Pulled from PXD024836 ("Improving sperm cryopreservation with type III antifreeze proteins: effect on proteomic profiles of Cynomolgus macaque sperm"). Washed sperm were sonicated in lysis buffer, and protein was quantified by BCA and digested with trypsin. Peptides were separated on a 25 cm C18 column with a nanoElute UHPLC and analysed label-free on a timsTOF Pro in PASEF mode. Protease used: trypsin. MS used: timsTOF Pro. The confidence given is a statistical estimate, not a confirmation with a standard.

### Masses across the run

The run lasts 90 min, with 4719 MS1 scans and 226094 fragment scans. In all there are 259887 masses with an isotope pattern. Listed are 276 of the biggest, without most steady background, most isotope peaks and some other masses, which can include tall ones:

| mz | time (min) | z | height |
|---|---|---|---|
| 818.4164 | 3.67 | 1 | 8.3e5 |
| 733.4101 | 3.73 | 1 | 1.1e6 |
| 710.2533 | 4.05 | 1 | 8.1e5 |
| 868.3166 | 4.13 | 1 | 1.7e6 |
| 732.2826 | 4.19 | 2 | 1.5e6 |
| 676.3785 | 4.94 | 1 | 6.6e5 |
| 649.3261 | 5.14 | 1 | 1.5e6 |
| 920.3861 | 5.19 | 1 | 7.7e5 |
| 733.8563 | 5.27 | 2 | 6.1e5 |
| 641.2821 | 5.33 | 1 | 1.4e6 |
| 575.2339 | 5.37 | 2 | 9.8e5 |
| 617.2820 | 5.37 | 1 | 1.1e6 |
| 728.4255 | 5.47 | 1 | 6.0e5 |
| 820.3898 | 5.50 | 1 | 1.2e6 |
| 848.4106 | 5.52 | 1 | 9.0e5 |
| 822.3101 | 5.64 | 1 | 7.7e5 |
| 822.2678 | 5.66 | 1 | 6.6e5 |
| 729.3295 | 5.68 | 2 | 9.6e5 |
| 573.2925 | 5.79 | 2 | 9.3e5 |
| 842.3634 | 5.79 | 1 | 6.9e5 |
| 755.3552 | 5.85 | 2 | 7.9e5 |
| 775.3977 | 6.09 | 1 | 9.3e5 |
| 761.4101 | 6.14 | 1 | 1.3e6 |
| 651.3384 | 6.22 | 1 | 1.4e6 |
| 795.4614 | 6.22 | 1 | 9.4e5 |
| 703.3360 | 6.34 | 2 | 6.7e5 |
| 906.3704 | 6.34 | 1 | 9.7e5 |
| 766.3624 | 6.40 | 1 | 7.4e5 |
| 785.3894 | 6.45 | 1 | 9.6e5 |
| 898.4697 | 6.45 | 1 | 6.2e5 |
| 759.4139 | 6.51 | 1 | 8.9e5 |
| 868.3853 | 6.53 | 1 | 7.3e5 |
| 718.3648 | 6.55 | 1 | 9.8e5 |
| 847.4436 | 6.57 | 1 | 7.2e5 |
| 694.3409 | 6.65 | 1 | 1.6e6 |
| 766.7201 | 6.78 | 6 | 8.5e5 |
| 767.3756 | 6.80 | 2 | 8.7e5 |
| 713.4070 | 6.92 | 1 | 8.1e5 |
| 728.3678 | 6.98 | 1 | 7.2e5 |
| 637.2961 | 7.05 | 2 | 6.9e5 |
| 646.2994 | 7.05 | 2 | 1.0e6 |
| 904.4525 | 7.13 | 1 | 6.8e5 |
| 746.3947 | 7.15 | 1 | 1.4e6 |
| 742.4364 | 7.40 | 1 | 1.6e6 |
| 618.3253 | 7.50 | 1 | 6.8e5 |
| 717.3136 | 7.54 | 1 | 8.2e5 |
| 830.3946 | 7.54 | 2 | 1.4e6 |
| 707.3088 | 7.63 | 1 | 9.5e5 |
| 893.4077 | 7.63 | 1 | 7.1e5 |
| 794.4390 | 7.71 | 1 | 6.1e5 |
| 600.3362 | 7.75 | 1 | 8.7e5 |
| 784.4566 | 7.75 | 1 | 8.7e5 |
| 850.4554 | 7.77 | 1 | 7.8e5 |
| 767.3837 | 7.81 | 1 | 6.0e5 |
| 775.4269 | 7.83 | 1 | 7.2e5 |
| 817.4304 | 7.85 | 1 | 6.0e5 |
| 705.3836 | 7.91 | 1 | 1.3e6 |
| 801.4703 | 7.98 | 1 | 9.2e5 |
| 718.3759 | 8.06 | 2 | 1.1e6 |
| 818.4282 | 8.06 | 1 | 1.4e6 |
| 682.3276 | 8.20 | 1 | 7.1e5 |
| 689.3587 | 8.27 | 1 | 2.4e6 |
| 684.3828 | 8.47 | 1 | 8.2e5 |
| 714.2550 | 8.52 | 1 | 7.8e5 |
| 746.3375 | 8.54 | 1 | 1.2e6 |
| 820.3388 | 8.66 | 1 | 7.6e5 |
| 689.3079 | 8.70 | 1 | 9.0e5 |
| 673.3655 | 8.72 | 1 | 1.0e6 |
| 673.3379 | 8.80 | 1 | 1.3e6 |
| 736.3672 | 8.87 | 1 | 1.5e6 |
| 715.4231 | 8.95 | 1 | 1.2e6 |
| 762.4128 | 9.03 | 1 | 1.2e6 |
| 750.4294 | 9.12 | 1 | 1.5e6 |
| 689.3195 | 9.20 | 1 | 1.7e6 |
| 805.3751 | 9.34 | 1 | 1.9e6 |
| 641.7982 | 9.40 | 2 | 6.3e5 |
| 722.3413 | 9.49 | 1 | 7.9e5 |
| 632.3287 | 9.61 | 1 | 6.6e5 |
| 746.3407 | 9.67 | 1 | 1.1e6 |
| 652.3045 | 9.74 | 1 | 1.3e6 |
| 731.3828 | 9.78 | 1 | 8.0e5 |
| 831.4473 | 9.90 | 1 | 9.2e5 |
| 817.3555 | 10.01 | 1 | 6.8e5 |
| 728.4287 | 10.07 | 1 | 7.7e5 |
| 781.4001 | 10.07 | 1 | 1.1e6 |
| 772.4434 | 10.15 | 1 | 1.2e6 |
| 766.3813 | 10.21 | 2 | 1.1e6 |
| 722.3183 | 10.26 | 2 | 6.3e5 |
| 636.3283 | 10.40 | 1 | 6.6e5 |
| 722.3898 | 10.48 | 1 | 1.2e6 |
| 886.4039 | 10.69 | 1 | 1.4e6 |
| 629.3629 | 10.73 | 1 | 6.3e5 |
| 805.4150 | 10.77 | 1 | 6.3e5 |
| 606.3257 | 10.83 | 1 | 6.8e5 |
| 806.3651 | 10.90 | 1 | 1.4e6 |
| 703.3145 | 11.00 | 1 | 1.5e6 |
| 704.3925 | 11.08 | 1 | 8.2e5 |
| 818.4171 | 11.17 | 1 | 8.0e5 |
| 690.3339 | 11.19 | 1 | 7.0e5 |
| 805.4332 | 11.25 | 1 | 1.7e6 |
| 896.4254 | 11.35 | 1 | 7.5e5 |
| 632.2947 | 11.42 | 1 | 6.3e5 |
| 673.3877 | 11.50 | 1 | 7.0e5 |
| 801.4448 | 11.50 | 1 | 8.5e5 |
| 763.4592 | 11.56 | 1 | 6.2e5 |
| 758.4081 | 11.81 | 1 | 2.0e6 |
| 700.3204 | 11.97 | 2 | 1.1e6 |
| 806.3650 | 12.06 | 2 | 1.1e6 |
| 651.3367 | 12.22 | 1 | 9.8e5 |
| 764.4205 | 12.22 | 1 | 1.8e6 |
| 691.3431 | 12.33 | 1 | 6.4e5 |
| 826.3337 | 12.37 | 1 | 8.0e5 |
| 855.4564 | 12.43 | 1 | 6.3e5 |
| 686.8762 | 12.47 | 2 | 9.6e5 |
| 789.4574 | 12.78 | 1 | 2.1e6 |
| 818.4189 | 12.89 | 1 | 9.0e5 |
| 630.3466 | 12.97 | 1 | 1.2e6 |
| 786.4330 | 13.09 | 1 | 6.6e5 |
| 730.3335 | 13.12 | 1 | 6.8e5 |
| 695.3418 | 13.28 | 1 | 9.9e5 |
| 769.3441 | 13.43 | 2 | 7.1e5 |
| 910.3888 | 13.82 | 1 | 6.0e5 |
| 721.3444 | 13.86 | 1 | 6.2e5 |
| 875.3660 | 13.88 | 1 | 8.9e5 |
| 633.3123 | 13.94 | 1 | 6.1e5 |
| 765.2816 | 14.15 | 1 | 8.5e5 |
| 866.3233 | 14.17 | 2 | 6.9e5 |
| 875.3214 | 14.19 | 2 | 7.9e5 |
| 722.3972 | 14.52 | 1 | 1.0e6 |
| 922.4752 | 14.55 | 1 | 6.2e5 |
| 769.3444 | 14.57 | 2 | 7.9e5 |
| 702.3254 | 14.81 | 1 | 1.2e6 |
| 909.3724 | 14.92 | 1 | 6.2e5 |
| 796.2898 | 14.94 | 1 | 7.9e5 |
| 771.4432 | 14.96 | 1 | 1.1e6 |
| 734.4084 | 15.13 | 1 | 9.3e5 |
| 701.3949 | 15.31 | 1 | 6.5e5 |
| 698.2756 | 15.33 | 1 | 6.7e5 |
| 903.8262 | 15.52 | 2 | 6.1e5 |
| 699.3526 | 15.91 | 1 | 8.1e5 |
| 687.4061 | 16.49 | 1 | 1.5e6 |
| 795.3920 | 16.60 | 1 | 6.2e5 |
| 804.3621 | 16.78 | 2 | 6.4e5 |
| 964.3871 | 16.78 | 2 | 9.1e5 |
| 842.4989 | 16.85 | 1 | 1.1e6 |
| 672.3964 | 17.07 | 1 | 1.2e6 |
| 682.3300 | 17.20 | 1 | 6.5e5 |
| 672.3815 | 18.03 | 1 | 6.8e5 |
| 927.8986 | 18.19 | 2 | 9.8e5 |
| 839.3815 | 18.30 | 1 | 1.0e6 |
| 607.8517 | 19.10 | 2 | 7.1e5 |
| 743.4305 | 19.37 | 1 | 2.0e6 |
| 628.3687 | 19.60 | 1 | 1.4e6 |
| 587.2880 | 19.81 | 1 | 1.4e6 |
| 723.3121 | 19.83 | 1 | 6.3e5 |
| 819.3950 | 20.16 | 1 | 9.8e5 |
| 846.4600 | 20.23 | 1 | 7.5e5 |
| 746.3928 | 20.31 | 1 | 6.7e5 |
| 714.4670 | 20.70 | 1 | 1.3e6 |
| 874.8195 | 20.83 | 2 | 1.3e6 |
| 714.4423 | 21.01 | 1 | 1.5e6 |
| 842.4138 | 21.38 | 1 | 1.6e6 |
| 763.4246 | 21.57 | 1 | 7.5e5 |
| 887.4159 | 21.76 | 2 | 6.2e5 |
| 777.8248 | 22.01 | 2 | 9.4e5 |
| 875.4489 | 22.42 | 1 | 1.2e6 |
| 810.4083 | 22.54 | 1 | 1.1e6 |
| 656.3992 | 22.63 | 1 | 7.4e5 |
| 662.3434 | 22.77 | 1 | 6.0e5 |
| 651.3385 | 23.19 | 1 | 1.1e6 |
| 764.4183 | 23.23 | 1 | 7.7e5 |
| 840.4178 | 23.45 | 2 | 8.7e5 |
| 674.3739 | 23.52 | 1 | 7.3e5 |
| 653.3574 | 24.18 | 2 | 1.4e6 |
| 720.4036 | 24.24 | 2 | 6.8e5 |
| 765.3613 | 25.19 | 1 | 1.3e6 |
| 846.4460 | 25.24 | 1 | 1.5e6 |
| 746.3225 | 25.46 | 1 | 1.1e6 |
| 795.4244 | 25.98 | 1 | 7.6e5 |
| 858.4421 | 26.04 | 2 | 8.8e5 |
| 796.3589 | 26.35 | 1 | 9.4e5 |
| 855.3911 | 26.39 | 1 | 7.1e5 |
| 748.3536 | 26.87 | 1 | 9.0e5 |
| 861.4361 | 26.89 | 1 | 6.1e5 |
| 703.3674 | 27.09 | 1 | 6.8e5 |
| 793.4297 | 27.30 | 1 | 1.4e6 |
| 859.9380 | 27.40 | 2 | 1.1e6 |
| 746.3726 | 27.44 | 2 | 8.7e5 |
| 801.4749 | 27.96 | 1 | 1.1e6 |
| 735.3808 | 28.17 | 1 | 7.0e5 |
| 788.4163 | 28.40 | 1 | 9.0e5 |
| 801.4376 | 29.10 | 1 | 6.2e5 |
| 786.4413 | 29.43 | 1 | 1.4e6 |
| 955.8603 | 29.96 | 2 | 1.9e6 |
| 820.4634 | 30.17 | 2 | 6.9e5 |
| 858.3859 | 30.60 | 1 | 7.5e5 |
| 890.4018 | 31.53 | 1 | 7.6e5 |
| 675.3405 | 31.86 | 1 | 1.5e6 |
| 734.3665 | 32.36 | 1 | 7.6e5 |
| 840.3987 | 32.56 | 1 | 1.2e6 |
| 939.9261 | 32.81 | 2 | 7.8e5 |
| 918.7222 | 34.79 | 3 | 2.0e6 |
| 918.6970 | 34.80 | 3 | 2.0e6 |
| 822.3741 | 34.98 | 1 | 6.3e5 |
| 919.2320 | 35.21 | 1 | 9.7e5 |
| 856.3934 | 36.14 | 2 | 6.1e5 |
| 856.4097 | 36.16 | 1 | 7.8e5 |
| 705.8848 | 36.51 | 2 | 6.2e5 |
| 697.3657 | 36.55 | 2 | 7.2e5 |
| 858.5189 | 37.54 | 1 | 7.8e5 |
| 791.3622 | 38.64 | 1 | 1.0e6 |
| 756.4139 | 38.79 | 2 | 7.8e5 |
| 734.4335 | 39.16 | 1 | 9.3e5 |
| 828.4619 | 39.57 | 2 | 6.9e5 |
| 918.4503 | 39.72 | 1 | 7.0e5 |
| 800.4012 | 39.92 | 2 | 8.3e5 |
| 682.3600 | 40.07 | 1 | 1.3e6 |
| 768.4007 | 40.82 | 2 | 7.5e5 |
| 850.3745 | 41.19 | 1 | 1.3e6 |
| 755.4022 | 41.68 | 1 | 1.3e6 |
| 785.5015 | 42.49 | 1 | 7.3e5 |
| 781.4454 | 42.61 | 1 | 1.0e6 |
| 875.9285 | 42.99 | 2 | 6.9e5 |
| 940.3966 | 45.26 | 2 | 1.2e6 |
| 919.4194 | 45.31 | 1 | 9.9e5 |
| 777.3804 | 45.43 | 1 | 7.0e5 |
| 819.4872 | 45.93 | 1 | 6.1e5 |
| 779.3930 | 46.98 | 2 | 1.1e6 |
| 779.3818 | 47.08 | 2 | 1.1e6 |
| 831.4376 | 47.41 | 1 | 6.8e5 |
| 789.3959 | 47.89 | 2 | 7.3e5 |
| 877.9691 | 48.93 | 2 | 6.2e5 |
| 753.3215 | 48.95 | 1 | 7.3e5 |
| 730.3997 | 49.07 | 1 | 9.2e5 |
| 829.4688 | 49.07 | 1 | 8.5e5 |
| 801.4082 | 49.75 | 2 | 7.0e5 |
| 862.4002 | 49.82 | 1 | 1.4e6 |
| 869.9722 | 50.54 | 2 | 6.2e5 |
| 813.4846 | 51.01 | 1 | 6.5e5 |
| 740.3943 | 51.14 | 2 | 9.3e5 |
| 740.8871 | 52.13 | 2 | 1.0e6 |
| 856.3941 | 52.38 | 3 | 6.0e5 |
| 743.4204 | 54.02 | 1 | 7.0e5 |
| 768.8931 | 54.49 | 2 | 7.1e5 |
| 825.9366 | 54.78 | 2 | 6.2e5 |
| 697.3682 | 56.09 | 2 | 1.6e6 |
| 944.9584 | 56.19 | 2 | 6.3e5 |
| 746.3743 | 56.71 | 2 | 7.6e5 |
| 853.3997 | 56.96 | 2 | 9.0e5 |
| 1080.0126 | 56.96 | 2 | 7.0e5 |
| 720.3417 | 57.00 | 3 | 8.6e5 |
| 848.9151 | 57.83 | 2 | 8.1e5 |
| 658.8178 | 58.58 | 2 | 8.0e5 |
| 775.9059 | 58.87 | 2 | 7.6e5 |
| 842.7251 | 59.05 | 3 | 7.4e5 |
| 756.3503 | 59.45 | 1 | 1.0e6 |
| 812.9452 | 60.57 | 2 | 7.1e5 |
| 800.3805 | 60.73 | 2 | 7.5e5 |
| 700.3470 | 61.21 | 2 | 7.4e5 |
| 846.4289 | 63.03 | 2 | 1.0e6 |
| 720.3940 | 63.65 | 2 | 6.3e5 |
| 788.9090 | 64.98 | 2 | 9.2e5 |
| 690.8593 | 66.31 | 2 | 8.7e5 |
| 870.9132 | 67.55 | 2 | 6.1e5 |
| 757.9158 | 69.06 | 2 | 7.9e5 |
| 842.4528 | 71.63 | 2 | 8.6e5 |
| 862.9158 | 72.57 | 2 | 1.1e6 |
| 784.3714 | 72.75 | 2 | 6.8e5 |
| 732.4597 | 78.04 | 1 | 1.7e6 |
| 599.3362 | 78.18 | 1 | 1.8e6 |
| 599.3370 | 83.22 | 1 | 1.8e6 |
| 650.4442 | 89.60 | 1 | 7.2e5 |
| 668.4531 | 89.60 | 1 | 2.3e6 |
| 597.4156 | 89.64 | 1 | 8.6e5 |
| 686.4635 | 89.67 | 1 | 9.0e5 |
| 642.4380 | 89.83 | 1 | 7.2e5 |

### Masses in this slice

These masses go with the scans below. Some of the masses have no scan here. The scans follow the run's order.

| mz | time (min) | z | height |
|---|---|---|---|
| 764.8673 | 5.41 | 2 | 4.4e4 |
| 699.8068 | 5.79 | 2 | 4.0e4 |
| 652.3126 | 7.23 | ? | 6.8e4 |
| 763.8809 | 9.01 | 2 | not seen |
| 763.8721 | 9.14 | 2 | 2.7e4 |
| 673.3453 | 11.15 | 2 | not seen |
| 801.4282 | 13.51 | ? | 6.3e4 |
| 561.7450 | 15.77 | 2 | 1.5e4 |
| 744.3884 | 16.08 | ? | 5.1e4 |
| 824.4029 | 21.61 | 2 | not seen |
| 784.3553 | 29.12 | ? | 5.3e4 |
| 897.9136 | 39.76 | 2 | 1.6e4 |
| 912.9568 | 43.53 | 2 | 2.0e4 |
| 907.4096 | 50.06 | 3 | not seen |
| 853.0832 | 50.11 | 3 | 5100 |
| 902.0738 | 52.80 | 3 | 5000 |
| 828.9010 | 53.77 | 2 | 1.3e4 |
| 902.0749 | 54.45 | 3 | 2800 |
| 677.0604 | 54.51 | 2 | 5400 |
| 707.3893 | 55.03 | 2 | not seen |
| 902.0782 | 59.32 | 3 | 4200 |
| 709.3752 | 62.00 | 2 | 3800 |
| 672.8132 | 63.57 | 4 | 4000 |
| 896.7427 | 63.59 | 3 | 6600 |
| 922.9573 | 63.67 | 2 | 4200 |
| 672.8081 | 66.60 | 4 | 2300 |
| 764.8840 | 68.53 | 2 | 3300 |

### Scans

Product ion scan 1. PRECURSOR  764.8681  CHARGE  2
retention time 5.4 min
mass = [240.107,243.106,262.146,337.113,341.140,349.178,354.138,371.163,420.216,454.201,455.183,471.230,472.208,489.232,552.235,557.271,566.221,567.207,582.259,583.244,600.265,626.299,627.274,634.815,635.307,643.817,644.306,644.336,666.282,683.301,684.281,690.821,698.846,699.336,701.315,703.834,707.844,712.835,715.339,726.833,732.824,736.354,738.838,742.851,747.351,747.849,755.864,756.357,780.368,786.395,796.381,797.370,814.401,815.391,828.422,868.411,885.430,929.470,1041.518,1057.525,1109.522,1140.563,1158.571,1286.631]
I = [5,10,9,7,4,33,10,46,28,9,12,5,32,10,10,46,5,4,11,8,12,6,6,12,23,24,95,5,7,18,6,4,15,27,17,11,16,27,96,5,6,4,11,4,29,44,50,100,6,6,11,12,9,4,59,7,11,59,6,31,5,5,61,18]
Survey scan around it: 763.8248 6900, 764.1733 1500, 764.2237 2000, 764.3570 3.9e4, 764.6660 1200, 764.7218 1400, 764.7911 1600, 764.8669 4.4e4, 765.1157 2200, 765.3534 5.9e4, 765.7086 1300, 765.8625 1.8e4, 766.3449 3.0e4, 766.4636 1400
Matched peaks:
262.146 → y2+ +SR
349.178 → y3+ +S
420.216 → y4+ +A
557.271 → y5+ +H
644.306 → y6+ +S
715.339 → y7+ +A
828.422 → y8+ +L
929.470 → y9+ +T
1057.525 → y10+ +Q
1158.571 → y11+ +T
1286.631 → y12+ +Q
643.817 → y12++
707.844 → y13++ +Q
243.106 → b2+ +NQ
371.163 → b3+ +Q
472.208 → b4+ +T
600.265 → b5+ +Q
701.315 → b6+ +T
814.401 → b7+ +L
885.430 → b8+ +A
1109.522 → b10+ +SH
626.299 → y6-H2O+
627.274 → y6-NH3+
1140.563 → y11-H2O+
634.815 → y12-H2O++
635.307 → y12-NH3++
698.846 → y13-H2O++
699.336 → y13-NH3++
354.138 → b3-NH3+
454.201 → b4-H2O+
455.183 → b4-NH3+
582.259 → b5-H2O+
583.244 → b5-NH3+
683.301 → b6-H2O+
684.281 → b6-NH3+
796.381 → b7-H2O+
797.370 → b7-NH3+
868.411 → b8-NH3+
786.395 → a7+
755.864 → precursor-H2O++
756.357 → precursor-NH3++
Suggested sequence: NQQTQTLASHASSR [almost certain]

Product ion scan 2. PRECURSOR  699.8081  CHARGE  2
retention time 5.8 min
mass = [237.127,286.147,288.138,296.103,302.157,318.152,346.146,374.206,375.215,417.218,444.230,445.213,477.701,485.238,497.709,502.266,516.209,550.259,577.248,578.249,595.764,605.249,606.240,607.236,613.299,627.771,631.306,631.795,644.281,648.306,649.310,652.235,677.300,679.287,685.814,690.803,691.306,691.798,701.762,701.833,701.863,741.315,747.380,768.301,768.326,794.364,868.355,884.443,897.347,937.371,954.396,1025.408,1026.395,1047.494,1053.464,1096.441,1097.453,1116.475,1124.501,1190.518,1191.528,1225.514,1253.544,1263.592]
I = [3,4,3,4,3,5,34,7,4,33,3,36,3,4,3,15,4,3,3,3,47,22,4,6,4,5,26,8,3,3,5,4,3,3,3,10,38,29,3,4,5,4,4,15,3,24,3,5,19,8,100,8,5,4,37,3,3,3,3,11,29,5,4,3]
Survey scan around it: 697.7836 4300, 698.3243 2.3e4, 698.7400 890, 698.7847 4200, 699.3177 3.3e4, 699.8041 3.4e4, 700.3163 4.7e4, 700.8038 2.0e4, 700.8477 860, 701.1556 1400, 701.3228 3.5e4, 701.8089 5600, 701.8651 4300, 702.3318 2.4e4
Matched peaks:
374.206 → y3+ +AQR
502.266 → y4+ +Q
631.306 → y5+ +E
794.364 → y6+ +Y
954.396 → y7+ +C(+57.02)
477.701 → y7++
1053.464 → y8+ +V
1190.518 → y9+ +H
595.764 → y9++
346.146 → b3+ +(-17.03)-QPH
445.213 → b4+ +V
768.301 → b6+ +C(+57.02)Y
897.347 → b7+ +E
1025.408 → b8+ +Q
1096.441 → b9+ +A
286.147 → y2-NH3+
485.238 → y4-NH3+
613.299 → y5-H2O+
937.371 → y7-NH3+
318.152 → a3+
417.218 → a4+
690.803 → precursor-H2O++
1097.453 → b9+ iso1
Suggested sequence: (-17.03)-QPHVC(+57.02)YEQAQR [almost certain]

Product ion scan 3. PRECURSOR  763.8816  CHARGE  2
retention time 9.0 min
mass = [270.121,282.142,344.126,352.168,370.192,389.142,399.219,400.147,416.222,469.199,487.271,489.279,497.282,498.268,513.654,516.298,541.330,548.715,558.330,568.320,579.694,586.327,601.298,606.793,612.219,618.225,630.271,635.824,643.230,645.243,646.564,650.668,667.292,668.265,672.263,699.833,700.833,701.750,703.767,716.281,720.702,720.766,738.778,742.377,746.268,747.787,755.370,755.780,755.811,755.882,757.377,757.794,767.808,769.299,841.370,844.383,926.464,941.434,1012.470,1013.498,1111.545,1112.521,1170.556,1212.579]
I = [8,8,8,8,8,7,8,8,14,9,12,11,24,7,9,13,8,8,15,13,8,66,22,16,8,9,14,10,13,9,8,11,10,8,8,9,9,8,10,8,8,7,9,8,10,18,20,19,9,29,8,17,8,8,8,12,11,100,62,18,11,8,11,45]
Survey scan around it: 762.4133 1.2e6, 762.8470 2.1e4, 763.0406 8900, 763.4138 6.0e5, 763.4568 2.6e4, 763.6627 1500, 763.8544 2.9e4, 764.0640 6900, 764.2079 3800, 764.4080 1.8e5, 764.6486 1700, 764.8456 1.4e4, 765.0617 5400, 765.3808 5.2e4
Matched peaks:
601.298 → y5+
844.383 → y7+ +QD
941.434 → y8+ +P
1012.470 → y9+ +A
1111.545 → y10+ +V
1212.579 → y11+ +T
606.793 → y11++
699.833 → y12++ +W
416.222 → b3+ +KWT
586.327 → b5+ +VA
926.464 → b8+ +PQD
497.282 → b4-H2O+
498.268 → b4-NH3+
568.320 → b5-H2O+
558.330 → a5+
755.370 → precursor-NH3++
469.199 → internal PQDQ
Suggested sequence: KWTVAPQDQNPSR [almost certain]

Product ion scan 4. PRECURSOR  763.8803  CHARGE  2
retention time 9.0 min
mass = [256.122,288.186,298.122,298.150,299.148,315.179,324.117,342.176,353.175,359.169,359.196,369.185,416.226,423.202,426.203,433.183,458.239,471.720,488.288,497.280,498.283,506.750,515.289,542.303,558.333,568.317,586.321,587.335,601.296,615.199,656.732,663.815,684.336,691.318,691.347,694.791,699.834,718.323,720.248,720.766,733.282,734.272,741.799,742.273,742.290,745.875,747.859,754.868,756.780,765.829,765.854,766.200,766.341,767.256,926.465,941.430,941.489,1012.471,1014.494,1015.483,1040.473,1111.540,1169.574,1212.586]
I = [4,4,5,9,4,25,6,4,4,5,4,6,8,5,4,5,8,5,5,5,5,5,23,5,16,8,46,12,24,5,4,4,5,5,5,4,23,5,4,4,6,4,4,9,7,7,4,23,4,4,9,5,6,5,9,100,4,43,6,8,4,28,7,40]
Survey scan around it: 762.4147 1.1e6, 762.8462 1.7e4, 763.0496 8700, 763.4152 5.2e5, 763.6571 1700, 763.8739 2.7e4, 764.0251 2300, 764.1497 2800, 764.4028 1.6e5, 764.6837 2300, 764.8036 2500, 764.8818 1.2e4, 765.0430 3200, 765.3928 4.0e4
The same precursor as scan 3 and at about the same time. Recurring here: scan 3's b3+, b8+, y5+, y8+, y9+, y10+, y11+ and y12++.
Matched peaks:
359.196 → y3+ +PSR
601.296 → y5+ +QN
941.430 → y8+ +PQD
1012.471 → y9+ +A
1111.540 → y10+ +V
1212.586 → y11+ +T
699.834 → y12++ +W
315.179 → b2+ +KW
416.226 → b3+ +T
515.289 → b4+ +V
926.465 → b8+
342.176 → y3-NH3+
691.318 → y12-NH3++
298.150 → b2-NH3+
497.280 → b4-H2O+
568.317 → b5-H2O+
754.868 → precursor-H2O++
458.239 → internal WTVA
Suggested sequence: KWTVAPQDQNPSR [almost certain]

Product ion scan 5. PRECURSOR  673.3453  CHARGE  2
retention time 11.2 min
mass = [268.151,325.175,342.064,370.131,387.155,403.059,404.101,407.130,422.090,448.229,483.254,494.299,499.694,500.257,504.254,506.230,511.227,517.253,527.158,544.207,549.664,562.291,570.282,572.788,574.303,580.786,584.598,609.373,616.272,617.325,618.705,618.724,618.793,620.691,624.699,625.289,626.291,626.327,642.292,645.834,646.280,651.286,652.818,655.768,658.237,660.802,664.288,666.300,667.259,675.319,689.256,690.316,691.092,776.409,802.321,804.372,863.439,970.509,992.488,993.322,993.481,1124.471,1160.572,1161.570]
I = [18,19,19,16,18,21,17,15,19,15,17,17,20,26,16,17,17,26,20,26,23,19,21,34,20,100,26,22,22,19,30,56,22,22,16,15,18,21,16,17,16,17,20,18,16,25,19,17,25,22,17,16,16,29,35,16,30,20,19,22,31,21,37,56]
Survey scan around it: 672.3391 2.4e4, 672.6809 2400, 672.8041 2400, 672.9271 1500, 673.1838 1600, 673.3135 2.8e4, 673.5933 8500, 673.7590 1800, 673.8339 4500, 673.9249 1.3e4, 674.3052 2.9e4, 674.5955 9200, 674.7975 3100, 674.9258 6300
Matched peaks:
776.409 → y8+
863.439 → y9+ +S
992.488 → y10+ +E
1160.572 → y12+ +PA
580.786 → y12++
483.254 → b5+
570.282 → b6+ +S
Suggested sequence: GKPAESSAVAATEK [more likely than not]

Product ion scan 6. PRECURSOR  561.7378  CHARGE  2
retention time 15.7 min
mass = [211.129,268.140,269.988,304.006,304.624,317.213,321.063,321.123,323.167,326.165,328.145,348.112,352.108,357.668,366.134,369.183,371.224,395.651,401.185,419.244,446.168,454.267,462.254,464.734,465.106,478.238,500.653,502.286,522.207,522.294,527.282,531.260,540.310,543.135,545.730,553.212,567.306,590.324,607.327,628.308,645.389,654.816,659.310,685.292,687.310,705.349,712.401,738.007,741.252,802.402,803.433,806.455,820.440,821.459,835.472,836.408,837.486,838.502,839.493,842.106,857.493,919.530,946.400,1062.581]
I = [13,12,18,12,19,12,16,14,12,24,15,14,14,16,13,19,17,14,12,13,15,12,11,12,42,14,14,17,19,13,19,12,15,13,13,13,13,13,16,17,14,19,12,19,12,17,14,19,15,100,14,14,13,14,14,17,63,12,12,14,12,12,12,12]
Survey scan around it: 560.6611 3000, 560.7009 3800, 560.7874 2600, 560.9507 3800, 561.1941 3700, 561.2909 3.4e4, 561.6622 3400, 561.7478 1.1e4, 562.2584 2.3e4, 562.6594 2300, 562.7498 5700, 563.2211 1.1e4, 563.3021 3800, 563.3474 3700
Matched peaks:
317.213 → y3+ +GIK
590.324 → y5+ +IC(+57.02)
705.349 → y6+ +D
802.402 → y7+ +P
321.063 → b2+ +C(+57.02)C(+57.02)
Suggested sequence: C(+57.02)C(+57.02)PDIC(+57.02)GIK [highly likely]

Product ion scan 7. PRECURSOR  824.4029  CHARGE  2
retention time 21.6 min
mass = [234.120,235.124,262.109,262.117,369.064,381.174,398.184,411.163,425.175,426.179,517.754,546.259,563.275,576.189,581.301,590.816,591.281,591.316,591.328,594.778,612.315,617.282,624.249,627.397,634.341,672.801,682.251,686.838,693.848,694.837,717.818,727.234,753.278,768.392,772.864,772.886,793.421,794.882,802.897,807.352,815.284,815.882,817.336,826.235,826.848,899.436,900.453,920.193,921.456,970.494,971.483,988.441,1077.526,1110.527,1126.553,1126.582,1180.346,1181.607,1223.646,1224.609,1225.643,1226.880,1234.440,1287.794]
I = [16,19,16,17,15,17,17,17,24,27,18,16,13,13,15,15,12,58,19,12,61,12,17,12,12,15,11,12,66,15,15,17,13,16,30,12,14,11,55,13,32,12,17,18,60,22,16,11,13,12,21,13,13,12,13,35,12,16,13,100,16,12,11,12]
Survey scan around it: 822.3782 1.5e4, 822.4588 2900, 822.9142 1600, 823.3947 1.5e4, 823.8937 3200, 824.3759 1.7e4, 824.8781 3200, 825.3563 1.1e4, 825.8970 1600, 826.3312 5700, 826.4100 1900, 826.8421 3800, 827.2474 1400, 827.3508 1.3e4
Matched peaks:
899.436 → y7+
970.494 → y8+ +A
1126.582 → y10+ +GV
1223.646 → y11+ +P
612.315 → y11++
693.848 → y12++ +Y
262.117 → b2+ +NF
425.175 → b3+ +Y
1126.553 → b10-NH3+
563.275 → b10-H2O++
234.120 → a2+
815.882 → precursor-NH3++
591.281 → internal PGVAEH
Suggested sequence: NFYPGVAEHKDISK(+43.01) [less likely] / NFYPGVAEHK(+43.01)DISK [less likely]
Positional isomers that this scan does not fully resolve.

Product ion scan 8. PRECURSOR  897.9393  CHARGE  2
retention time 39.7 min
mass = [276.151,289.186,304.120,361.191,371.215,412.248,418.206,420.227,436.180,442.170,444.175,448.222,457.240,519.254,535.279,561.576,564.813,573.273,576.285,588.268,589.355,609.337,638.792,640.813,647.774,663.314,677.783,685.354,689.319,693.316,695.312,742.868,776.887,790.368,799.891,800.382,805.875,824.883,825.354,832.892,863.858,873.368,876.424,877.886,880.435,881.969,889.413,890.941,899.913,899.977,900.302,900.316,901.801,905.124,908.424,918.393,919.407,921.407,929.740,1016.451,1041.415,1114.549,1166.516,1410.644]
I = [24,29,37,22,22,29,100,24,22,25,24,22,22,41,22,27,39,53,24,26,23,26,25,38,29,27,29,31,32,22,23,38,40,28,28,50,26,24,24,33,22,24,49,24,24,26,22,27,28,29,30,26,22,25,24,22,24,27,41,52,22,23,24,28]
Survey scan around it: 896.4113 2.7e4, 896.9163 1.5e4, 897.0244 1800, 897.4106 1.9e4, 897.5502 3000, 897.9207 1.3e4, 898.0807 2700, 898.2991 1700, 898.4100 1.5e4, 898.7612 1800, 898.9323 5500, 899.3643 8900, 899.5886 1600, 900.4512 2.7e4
Matched peaks:
289.186 → y3+ +AAK
742.868 → y15++
799.891 → y16++ +N
448.222 → b4+
576.285 → b6+ +GA
663.314 → b7+ +S
918.393 → b10-H2O+
Suggested sequence: PVNHGASSEGTLLQDAAK [more likely than not]

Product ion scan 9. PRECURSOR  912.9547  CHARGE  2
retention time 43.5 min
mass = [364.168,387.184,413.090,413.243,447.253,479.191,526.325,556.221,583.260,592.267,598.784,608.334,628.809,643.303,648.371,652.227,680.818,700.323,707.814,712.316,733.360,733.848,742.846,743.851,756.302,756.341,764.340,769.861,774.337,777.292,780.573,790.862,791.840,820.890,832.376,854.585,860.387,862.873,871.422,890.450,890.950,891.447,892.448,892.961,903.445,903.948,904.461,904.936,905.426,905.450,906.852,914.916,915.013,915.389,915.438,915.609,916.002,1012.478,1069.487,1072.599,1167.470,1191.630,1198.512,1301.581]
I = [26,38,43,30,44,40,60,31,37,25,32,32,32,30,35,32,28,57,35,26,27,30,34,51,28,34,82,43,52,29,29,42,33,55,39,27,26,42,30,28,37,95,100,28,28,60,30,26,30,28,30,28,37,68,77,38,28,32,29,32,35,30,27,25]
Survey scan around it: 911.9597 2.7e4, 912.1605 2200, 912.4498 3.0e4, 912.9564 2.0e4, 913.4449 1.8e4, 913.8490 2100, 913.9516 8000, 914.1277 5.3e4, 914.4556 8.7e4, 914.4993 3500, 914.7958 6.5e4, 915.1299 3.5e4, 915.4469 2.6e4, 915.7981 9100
Matched peaks:
364.168 → y3+ +C(+57.02)GK
479.191 → y4+ +D
592.267 → y5+ +I
1012.478 → y9+
1198.512 → y11+ +GE
764.340 → y14++ +GK(+43.01)T
820.890 → y15++ +I
526.325 → b5+
832.376 → y8-NH3+
608.334 → b12-H2O++
903.948 → precursor-H2O++
904.461 → precursor-NH3++
Suggested sequence: LAIGK(+43.01)TGEYSGIIDC(+57.02)GK [about even]

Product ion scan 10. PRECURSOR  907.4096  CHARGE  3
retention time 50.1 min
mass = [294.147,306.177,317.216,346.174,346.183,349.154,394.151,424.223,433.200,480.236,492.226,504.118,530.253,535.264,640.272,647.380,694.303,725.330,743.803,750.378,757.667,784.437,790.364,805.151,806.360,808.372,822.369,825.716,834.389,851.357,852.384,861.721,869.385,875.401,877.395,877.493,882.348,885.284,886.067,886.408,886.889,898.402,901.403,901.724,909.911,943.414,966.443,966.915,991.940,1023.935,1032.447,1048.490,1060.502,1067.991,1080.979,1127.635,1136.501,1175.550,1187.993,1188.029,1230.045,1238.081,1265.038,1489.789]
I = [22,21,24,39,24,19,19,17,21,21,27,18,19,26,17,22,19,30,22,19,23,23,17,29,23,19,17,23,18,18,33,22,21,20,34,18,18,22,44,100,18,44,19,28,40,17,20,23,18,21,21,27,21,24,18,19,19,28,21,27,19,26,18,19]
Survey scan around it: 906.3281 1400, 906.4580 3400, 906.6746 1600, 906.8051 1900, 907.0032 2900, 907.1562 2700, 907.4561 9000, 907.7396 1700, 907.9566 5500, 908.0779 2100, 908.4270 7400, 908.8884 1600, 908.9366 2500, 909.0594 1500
Matched peaks:
294.147 → y2+ +M(+15.99)K
725.330 → y6+
869.385 → y15++
966.443 → y17++ +GH
1023.935 → y18++ +D
1188.029 → y21++ +SQI
346.183 → b3+ +M(+15.99)VV
492.226 → b9++
991.940 → y18-CH4SO++
901.403 → precursor-H2O+++
901.724 → precursor-NH3+++
Suggested sequence: M(+15.99)VVSQIDGHMSGQMVEHLMNSVM(+15.99)K [about even] / M(+15.99)VVSQIDGHMSGQMVEHLM(+15.99)NSVMK [less likely] / M(+15.99)VVSQIDGHMSGQM(+15.99)VEHLMNSVMK [less likely]
Positional isomers that this scan does not fully resolve.

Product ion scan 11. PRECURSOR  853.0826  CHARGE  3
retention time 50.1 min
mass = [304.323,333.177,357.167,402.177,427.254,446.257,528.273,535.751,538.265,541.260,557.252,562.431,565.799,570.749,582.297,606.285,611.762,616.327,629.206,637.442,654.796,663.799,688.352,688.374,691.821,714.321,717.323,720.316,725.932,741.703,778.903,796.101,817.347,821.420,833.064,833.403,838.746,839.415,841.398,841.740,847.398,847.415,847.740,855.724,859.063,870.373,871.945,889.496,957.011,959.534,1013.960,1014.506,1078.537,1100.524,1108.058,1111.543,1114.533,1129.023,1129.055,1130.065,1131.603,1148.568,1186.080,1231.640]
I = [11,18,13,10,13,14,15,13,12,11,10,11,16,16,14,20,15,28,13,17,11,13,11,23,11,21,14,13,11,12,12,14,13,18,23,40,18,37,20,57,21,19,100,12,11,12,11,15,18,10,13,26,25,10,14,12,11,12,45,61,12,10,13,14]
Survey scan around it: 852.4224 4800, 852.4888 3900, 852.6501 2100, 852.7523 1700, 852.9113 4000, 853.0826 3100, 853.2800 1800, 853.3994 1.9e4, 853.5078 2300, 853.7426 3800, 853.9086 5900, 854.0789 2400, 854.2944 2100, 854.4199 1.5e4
Matched peaks:
333.177 → y3+ +EGK
446.257 → y4+ +L
688.374 → y6+ +EL
959.534 → y9+ +ASL
565.799 → y12++ +GGG
1231.640 → y13+ +T
616.327 → y13++
821.420 → y17++
1078.537 → y21++
1129.055 → y22++ +T
1186.080 → y23++ +N
402.177 → b3+ +WNT
817.347 → b6+ +EDK(+43.01)
570.749 → b9++ +VSH
663.799 → b11++ +VS
714.321 → b12++ +T
629.206 → b5-NH3+
611.762 → b10-NH3++
654.796 → b11-H2O++
870.373 → b17-NH3++
847.415 → precursor-NH3+++
Suggested sequence: WNTEDK(+43.01)VSHVSTGGGASLELLEGK [highly likely]

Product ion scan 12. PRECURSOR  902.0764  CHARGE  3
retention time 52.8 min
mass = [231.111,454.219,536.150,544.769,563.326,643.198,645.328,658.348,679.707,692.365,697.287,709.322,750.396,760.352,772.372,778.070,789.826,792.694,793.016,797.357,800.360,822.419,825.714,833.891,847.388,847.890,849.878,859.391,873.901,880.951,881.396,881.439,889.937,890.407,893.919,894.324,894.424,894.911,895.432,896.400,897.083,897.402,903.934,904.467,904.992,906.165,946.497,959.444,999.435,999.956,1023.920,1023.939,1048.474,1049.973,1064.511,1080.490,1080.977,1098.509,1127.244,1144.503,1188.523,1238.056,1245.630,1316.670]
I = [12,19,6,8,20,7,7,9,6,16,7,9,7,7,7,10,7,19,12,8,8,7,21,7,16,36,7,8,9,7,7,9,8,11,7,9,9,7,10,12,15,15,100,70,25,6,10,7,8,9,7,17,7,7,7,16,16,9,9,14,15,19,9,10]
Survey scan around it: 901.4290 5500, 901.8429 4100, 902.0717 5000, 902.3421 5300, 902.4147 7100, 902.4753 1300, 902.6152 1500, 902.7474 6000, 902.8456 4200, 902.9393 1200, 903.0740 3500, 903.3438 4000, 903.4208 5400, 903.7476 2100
Matched peaks:
822.419 → y7+
544.769 → y9++ +EH
760.352 → y13++
1023.939 → y18++
1080.490 → y19++ +I
1144.503 → y20++ +Q
658.348 → b6+
1098.509 → b10+
800.360 → b15-NH3++
896.400 → precursor-NH3+++
Suggested sequence: MVVSQIDGHMSGQM(+15.99)VEHLMNSVMK [highly likely]

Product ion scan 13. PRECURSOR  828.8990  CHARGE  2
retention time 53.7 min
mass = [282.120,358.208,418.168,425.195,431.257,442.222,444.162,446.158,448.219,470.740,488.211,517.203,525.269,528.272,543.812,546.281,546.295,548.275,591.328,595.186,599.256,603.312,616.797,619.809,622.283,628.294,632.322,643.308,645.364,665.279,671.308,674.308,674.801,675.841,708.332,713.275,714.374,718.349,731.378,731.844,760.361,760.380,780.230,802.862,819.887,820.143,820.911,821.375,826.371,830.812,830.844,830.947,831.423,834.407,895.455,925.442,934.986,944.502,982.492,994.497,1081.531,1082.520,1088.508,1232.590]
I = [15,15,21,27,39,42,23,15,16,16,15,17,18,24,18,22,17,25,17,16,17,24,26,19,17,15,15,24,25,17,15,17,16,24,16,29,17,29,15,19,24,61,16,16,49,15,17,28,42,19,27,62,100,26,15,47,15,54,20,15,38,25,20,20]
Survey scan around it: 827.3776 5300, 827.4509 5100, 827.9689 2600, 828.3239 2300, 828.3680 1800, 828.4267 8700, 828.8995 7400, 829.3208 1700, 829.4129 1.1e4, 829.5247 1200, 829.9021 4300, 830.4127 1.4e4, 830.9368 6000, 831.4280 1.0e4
Matched peaks:
546.295 → y4+
718.349 → y6+ +DG
831.423 → y7+ +I
994.497 → y8+ +Y
1081.531 → y9+ +S
826.371 → b7+
282.120 → b3-H2O+
819.887 → precursor-H2O++
Suggested sequence: QGNYISYIDGNVWK [more likely than not] / QGNYISYLDGNVWK [less likely]
The I/L forms fit the peaks equally well.

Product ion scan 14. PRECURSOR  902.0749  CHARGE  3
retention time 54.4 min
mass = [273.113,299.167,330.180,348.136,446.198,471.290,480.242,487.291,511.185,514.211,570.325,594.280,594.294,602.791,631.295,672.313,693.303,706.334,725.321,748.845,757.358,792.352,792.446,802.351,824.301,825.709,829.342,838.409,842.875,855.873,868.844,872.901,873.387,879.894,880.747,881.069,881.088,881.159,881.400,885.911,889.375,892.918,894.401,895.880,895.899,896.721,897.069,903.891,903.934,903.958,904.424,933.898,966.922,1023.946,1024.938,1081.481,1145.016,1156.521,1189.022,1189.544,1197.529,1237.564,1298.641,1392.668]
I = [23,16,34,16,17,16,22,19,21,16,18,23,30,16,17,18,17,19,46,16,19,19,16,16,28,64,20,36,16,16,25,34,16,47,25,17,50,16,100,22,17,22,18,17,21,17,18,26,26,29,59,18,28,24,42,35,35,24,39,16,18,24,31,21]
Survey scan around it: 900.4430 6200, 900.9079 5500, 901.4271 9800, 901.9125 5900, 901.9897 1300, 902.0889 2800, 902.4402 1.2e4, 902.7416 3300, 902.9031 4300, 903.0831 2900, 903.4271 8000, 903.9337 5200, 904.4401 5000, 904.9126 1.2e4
Matched peaks:
480.242 → y4+
594.294 → y5+ +N
725.321 → y6+ +M
838.409 → y7+ +L
1023.946 → y18++
1237.564 → y22++
330.180 → b3+ +MVV
933.898 → b17++
1156.521 → b21++
1081.481 → b10-NH3+
792.352 → b15-NH3++
1197.529 → b22-NH3++
880.747 → precursor-CH4SO+++
881.088 → precursor-CH4SO+++ iso1
Suggested sequence: MVVSQIDGHMSGQMVEHLMNSVM(+15.99)K [highly likely]

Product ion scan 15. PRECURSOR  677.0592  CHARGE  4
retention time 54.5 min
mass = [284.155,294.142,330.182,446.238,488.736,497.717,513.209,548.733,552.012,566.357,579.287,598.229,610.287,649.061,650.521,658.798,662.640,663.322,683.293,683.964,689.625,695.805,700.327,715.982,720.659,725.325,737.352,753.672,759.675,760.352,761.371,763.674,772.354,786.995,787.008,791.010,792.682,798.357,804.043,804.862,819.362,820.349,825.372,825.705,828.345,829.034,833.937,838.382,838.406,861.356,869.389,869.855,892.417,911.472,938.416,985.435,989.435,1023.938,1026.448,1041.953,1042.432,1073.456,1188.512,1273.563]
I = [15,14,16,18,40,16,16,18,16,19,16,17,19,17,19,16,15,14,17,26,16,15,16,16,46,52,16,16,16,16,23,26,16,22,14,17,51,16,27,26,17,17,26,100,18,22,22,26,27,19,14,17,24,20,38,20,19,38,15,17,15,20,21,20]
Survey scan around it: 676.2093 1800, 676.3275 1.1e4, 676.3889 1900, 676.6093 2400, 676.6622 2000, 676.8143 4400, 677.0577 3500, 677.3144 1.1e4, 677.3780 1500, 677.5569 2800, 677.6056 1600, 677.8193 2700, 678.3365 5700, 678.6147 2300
Matched peaks:
294.142 → y2+ +M(+15.99)K
725.325 → y6+
838.406 → y7+ +L
760.352 → y13++
869.389 → y15++ +MS
1023.938 → y18++ +DGH
720.659 → y19+++ +I
825.372 → y22+++ +VSQ
330.182 → b3+ +MVV
911.472 → y8-CH4SO+
658.798 → y11-H2O++
825.705 → y22+++ iso1
Suggested sequence: MVVSQIDGHMSGQMVEHLMNSVM(+15.99)K via the M+1 peak [more likely than not] / MVVSQIDGHMSGQMVEHLM(+15.99)NSVMK via the M+1 peak [less likely]
Positional isomers that this scan does not fully resolve.

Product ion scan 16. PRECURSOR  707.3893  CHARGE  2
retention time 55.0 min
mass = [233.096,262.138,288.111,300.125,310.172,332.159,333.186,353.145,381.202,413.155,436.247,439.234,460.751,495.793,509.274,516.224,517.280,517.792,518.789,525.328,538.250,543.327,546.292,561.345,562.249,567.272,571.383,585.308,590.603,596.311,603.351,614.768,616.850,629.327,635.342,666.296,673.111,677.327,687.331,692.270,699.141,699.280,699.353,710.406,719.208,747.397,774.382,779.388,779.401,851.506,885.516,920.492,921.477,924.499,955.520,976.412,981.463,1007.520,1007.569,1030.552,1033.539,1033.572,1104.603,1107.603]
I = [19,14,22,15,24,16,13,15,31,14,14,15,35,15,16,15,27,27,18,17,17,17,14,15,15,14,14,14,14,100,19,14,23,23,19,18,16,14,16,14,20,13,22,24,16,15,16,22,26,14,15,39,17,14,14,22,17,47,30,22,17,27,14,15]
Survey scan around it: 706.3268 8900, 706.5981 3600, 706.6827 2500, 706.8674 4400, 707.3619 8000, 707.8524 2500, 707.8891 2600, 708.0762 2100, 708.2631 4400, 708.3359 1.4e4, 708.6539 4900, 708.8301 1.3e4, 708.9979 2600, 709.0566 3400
Matched peaks:
310.172 → y2+ +YK
1030.552 → y9+
596.311 → b5+
920.492 → b8+ +LPN
460.751 → b8++
1033.572 → b9+ +L
517.280 → b9++
1104.603 → b10+ +A
585.308 → y10-NH3++
Suggested sequence: LNRPDLPNLAYK [about even]

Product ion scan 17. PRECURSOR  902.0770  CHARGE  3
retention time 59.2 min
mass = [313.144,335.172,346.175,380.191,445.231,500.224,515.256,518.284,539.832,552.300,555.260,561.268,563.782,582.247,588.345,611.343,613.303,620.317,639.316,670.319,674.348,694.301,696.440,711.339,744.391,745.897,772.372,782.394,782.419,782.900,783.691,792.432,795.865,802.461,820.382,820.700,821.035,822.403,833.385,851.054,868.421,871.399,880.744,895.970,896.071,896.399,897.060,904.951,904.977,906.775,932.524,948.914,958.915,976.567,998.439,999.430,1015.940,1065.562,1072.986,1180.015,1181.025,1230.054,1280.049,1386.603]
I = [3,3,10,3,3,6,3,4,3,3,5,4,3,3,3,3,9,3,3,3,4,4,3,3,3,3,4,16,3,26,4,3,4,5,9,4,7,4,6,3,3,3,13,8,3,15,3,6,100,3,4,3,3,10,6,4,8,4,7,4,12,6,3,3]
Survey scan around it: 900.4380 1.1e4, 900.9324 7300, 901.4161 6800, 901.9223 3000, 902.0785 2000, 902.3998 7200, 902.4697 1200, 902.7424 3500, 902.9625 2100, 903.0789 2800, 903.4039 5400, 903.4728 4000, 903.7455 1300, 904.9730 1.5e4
Matched peaks:
822.403 → y7+
795.865 → y14++
1015.940 → y18++
1180.015 → y21++ +SQI
346.175 → b3+ +M(+15.99)VV
561.268 → b5+ +SQ
674.348 → b6+ +I
1386.603 → b13+
998.439 → b18++
782.394 → b8-CH4SO+
880.744 → precursor-CH4SO+++
896.071 → precursor-H2O+++
896.399 → precursor-NH3+++
Suggested sequence: M(+15.99)VVSQIDGHMSGQMVEHLMNSVMK [highly likely]

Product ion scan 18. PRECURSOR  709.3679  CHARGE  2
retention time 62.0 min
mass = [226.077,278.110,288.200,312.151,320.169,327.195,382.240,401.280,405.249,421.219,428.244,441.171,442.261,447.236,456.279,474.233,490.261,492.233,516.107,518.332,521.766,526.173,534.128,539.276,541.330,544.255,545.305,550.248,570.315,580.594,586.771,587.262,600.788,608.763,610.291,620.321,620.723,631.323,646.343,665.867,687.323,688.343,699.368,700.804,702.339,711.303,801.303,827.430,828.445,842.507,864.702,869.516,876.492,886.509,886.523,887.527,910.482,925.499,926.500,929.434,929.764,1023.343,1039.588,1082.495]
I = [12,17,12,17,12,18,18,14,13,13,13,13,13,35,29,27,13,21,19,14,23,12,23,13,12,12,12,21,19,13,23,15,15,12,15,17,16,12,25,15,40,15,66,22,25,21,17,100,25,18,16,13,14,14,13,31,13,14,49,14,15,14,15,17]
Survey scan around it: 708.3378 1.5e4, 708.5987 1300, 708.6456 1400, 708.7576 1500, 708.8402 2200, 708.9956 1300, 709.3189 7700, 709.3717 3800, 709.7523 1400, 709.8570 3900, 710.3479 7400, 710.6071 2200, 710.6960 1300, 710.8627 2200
Matched peaks:
288.200 → y2+ +IR
699.368 → y7+
827.430 → y8+ +Q
926.500 → y9+ +V
1039.588 → y10+ +L
278.110 → b3+ +GYG
492.233 → b5+ +TL
474.233 → b5-H2O+
702.339 → b7-NH3+
442.261 → internal TLVQ
Suggested sequence: GYGTLVQEGGAPIR [highly likely]

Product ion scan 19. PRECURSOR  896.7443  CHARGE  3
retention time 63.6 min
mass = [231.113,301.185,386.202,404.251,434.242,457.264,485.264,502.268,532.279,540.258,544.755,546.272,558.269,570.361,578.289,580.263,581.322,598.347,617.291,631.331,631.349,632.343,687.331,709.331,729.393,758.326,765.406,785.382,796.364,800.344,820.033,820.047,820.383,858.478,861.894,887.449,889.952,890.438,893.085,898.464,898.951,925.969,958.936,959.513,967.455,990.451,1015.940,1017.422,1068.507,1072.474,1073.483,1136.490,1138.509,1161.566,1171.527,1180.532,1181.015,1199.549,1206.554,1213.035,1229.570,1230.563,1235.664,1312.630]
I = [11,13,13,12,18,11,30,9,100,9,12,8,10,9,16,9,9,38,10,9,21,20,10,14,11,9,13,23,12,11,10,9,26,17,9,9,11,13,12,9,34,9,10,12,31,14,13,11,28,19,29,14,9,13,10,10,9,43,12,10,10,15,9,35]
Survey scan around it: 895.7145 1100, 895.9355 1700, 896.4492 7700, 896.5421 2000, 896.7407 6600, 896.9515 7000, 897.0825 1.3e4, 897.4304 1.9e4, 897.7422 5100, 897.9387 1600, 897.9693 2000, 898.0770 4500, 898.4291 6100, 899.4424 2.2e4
Compared with scan 14, the neutral mass is about 15.99 Da lighter. Shifted by that mass, divided by the ion's charge: that scan's y5+ to 578.289, y6+ to 709.331, y18++ to 1015.940, y22++ to 1229.570.
Matched peaks:
578.289 → y5+
709.331 → y6+ +M
544.755 → y9++ +EHL
1015.940 → y18++
1072.474 → y19++ +I
1136.490 → y20++ +Q
1229.570 → y22++ +VS
231.113 → b2+ +MV
967.455 → b9+
990.451 → b18++
1171.527 → y21-NH3++
Suggested sequence: MVVSQIDGHMSGQMVEHLMNSVMK [highly likely]

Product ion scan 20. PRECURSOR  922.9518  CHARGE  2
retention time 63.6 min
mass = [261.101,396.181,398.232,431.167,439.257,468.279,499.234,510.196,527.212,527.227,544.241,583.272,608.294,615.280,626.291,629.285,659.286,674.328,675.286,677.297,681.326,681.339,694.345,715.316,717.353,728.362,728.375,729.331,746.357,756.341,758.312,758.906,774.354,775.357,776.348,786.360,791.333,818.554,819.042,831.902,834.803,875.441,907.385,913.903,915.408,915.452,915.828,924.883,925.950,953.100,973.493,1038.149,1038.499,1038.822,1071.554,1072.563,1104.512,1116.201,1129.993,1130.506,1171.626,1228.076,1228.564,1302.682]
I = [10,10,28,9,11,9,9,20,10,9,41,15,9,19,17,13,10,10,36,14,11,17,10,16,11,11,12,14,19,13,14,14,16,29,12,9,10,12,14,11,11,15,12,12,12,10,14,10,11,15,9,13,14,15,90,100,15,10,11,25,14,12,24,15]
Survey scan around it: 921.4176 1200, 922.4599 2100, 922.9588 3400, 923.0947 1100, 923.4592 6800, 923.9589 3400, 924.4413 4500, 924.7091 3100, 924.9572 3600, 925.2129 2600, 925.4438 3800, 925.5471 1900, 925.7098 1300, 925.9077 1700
Matched peaks:
398.232 → y4+
615.280 → y6+ +GC(+57.02)
728.375 → y7+ +I
875.441 → y8+ +F
1071.554 → y10+ +PV
431.167 → b4+
544.241 → b5+ +L
675.286 → b6+ +M
774.354 → b7+ +V
527.227 → b5-NH3+
756.341 → b7-H2O+
746.357 → a7+
674.328 → internal PVFIGC(+57.02)
1072.563 → y10+ iso1
Suggested sequence: MQGNLMVPVFIGC(+57.02)PPGK [highly likely]

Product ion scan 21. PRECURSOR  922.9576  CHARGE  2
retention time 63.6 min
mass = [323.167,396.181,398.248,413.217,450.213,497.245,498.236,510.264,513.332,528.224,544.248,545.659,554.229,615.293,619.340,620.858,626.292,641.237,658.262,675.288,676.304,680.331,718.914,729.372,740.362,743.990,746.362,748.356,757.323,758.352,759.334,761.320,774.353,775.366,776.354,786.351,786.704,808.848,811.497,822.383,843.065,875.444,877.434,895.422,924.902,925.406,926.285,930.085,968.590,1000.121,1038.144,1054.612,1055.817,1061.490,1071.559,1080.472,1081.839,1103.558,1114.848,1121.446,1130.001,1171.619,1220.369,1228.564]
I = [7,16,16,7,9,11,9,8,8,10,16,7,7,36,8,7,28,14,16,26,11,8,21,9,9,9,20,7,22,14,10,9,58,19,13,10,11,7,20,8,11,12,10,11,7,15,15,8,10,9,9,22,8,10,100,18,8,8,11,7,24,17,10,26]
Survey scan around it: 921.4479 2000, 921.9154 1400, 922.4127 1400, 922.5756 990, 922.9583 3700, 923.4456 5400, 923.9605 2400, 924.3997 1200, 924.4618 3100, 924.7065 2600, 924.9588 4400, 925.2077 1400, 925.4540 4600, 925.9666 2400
The same precursor as scan 20 and at about the same time. Shared peaks include that scan's b5+, b6+, b7+, y6+, y8+ and y10+.
Matched peaks:
398.248 → y4+
615.293 → y6+ +GC(+57.02)
875.444 → y8+ +FI
1071.559 → y10+ +PV
544.248 → b5+
675.288 → b6+ +M
774.353 → b7+ +V
658.262 → b6-NH3+
757.323 → b7-NH3+
746.362 → a7+
Suggested sequence: MQGNLMVPVFIGC(+57.02)PPGK [highly likely]

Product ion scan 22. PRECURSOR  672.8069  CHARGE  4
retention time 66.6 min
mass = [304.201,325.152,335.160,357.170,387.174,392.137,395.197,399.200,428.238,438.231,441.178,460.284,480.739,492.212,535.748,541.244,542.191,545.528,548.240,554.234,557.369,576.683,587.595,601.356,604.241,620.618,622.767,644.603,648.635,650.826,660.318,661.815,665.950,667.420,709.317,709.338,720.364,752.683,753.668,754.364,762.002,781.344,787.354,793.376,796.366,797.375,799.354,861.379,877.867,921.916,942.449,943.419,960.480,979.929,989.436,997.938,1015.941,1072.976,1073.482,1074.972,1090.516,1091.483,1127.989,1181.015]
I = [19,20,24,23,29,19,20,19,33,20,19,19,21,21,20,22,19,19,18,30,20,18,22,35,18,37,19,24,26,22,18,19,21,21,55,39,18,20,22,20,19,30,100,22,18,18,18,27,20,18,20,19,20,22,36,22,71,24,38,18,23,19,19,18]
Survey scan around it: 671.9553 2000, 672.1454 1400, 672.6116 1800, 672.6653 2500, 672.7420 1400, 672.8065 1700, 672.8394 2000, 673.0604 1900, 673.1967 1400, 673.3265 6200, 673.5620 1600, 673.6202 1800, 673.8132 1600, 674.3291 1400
Matched peaks:
709.338 → y6+
861.379 → y15++
1015.941 → y18++ +DGH
942.449 → y8-NH3+
650.826 → y11-H2O++
787.354 → y14-NH3++
1127.989 → y20-NH3++
399.200 → b4-H2O+
541.244 → b10-NH3++
Suggested sequence: MVVSQIDGHMSGQMVEHLMNSVMK [about even]

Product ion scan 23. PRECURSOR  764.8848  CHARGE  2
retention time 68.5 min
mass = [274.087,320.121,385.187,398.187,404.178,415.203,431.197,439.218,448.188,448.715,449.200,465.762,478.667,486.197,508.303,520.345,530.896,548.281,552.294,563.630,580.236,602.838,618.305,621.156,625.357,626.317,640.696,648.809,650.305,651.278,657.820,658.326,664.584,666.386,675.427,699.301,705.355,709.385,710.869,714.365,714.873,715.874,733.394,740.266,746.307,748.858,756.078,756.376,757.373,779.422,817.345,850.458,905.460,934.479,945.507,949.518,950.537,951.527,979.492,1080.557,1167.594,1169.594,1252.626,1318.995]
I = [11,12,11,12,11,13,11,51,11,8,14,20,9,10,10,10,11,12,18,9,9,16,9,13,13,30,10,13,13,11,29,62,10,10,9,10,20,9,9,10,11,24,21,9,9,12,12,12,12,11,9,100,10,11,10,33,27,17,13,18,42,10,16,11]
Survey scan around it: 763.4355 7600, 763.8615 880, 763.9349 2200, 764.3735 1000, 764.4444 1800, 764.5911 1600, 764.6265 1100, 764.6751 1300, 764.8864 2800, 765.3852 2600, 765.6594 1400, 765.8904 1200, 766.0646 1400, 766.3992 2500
Matched peaks:
439.218 → y3+ +YEK
552.294 → y4+ +L
779.422 → y6+ +NL
850.458 → y7+ +A
949.518 → y8+ +V
1080.557 → y9+ +M
1167.594 → y10+ +S
657.820 → y11++ +M(+15.99)
714.365 → y12++ +L
449.200 → b4+
580.236 → b5+ +M
648.809 → y11-H2O++
705.355 → y12-H2O++
431.197 → b4-H2O+
756.376 → precursor-NH3++
714.873 → y12++ iso1
Suggested sequence: TLM(+15.99)SMVANLLYEK [almost certain]

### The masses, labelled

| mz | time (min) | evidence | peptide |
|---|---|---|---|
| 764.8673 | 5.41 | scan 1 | NQQTQTLASHASSR |
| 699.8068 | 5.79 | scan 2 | (-17.03)-QPHVC(+57.02)YEQAQR |
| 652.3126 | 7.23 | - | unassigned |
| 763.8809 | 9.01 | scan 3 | KWTVAPQDQNPSR |
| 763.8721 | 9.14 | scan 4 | KWTVAPQDQNPSR |
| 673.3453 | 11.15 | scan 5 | GKPAESSAVAATEK (uncertain) |
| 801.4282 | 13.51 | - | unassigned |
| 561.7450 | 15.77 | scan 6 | C(+57.02)C(+57.02)PDIC(+57.02)GIK |
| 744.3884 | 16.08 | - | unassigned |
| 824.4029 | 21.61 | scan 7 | NFYPGVAEHKDISK(+43.01) (only a guess) |
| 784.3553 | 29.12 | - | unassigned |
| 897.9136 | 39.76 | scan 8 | PVNHGASSEGTLLQDAAK (uncertain) |
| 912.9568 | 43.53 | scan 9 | LAIGK(+43.01)TGEYSGIIDC(+57.02)GK (only a guess) |
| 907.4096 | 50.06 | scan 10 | M(+15.99)VVSQIDGHMSGQMVEHLMNSVM(+15.99)K (site uncertain) |
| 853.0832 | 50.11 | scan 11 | WNTEDK(+43.01)VSHVSTGGGASLELLEGK |
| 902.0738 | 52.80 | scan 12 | MVVSQIDGHMSGQM(+15.99)VEHLMNSVMK |
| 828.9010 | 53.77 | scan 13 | QGNYISYIDGNVWK (uncertain) |
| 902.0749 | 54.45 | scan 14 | MVVSQIDGHMSGQMVEHLMNSVM(+15.99)K |
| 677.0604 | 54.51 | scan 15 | MVVSQIDGHMSGQMVEHLMNSVM(+15.99)K via the M+1 peak (site uncertain) |
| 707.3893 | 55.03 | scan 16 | LNRPDLPNLAYK (uncertain) |
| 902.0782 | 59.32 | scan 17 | M(+15.99)VVSQIDGHMSGQMVEHLMNSVMK |
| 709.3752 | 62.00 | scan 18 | GYGTLVQEGGAPIR |
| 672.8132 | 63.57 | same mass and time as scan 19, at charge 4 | MVVSQIDGHMSGQMVEHLMNSVMK |
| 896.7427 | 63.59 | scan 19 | MVVSQIDGHMSGQMVEHLMNSVMK |
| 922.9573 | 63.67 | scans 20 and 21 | MQGNLMVPVFIGC(+57.02)PPGK |
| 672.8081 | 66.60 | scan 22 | MVVSQIDGHMSGQMVEHLMNSVMK (uncertain) |
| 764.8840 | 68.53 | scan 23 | TLM(+15.99)SMVANLLYEK |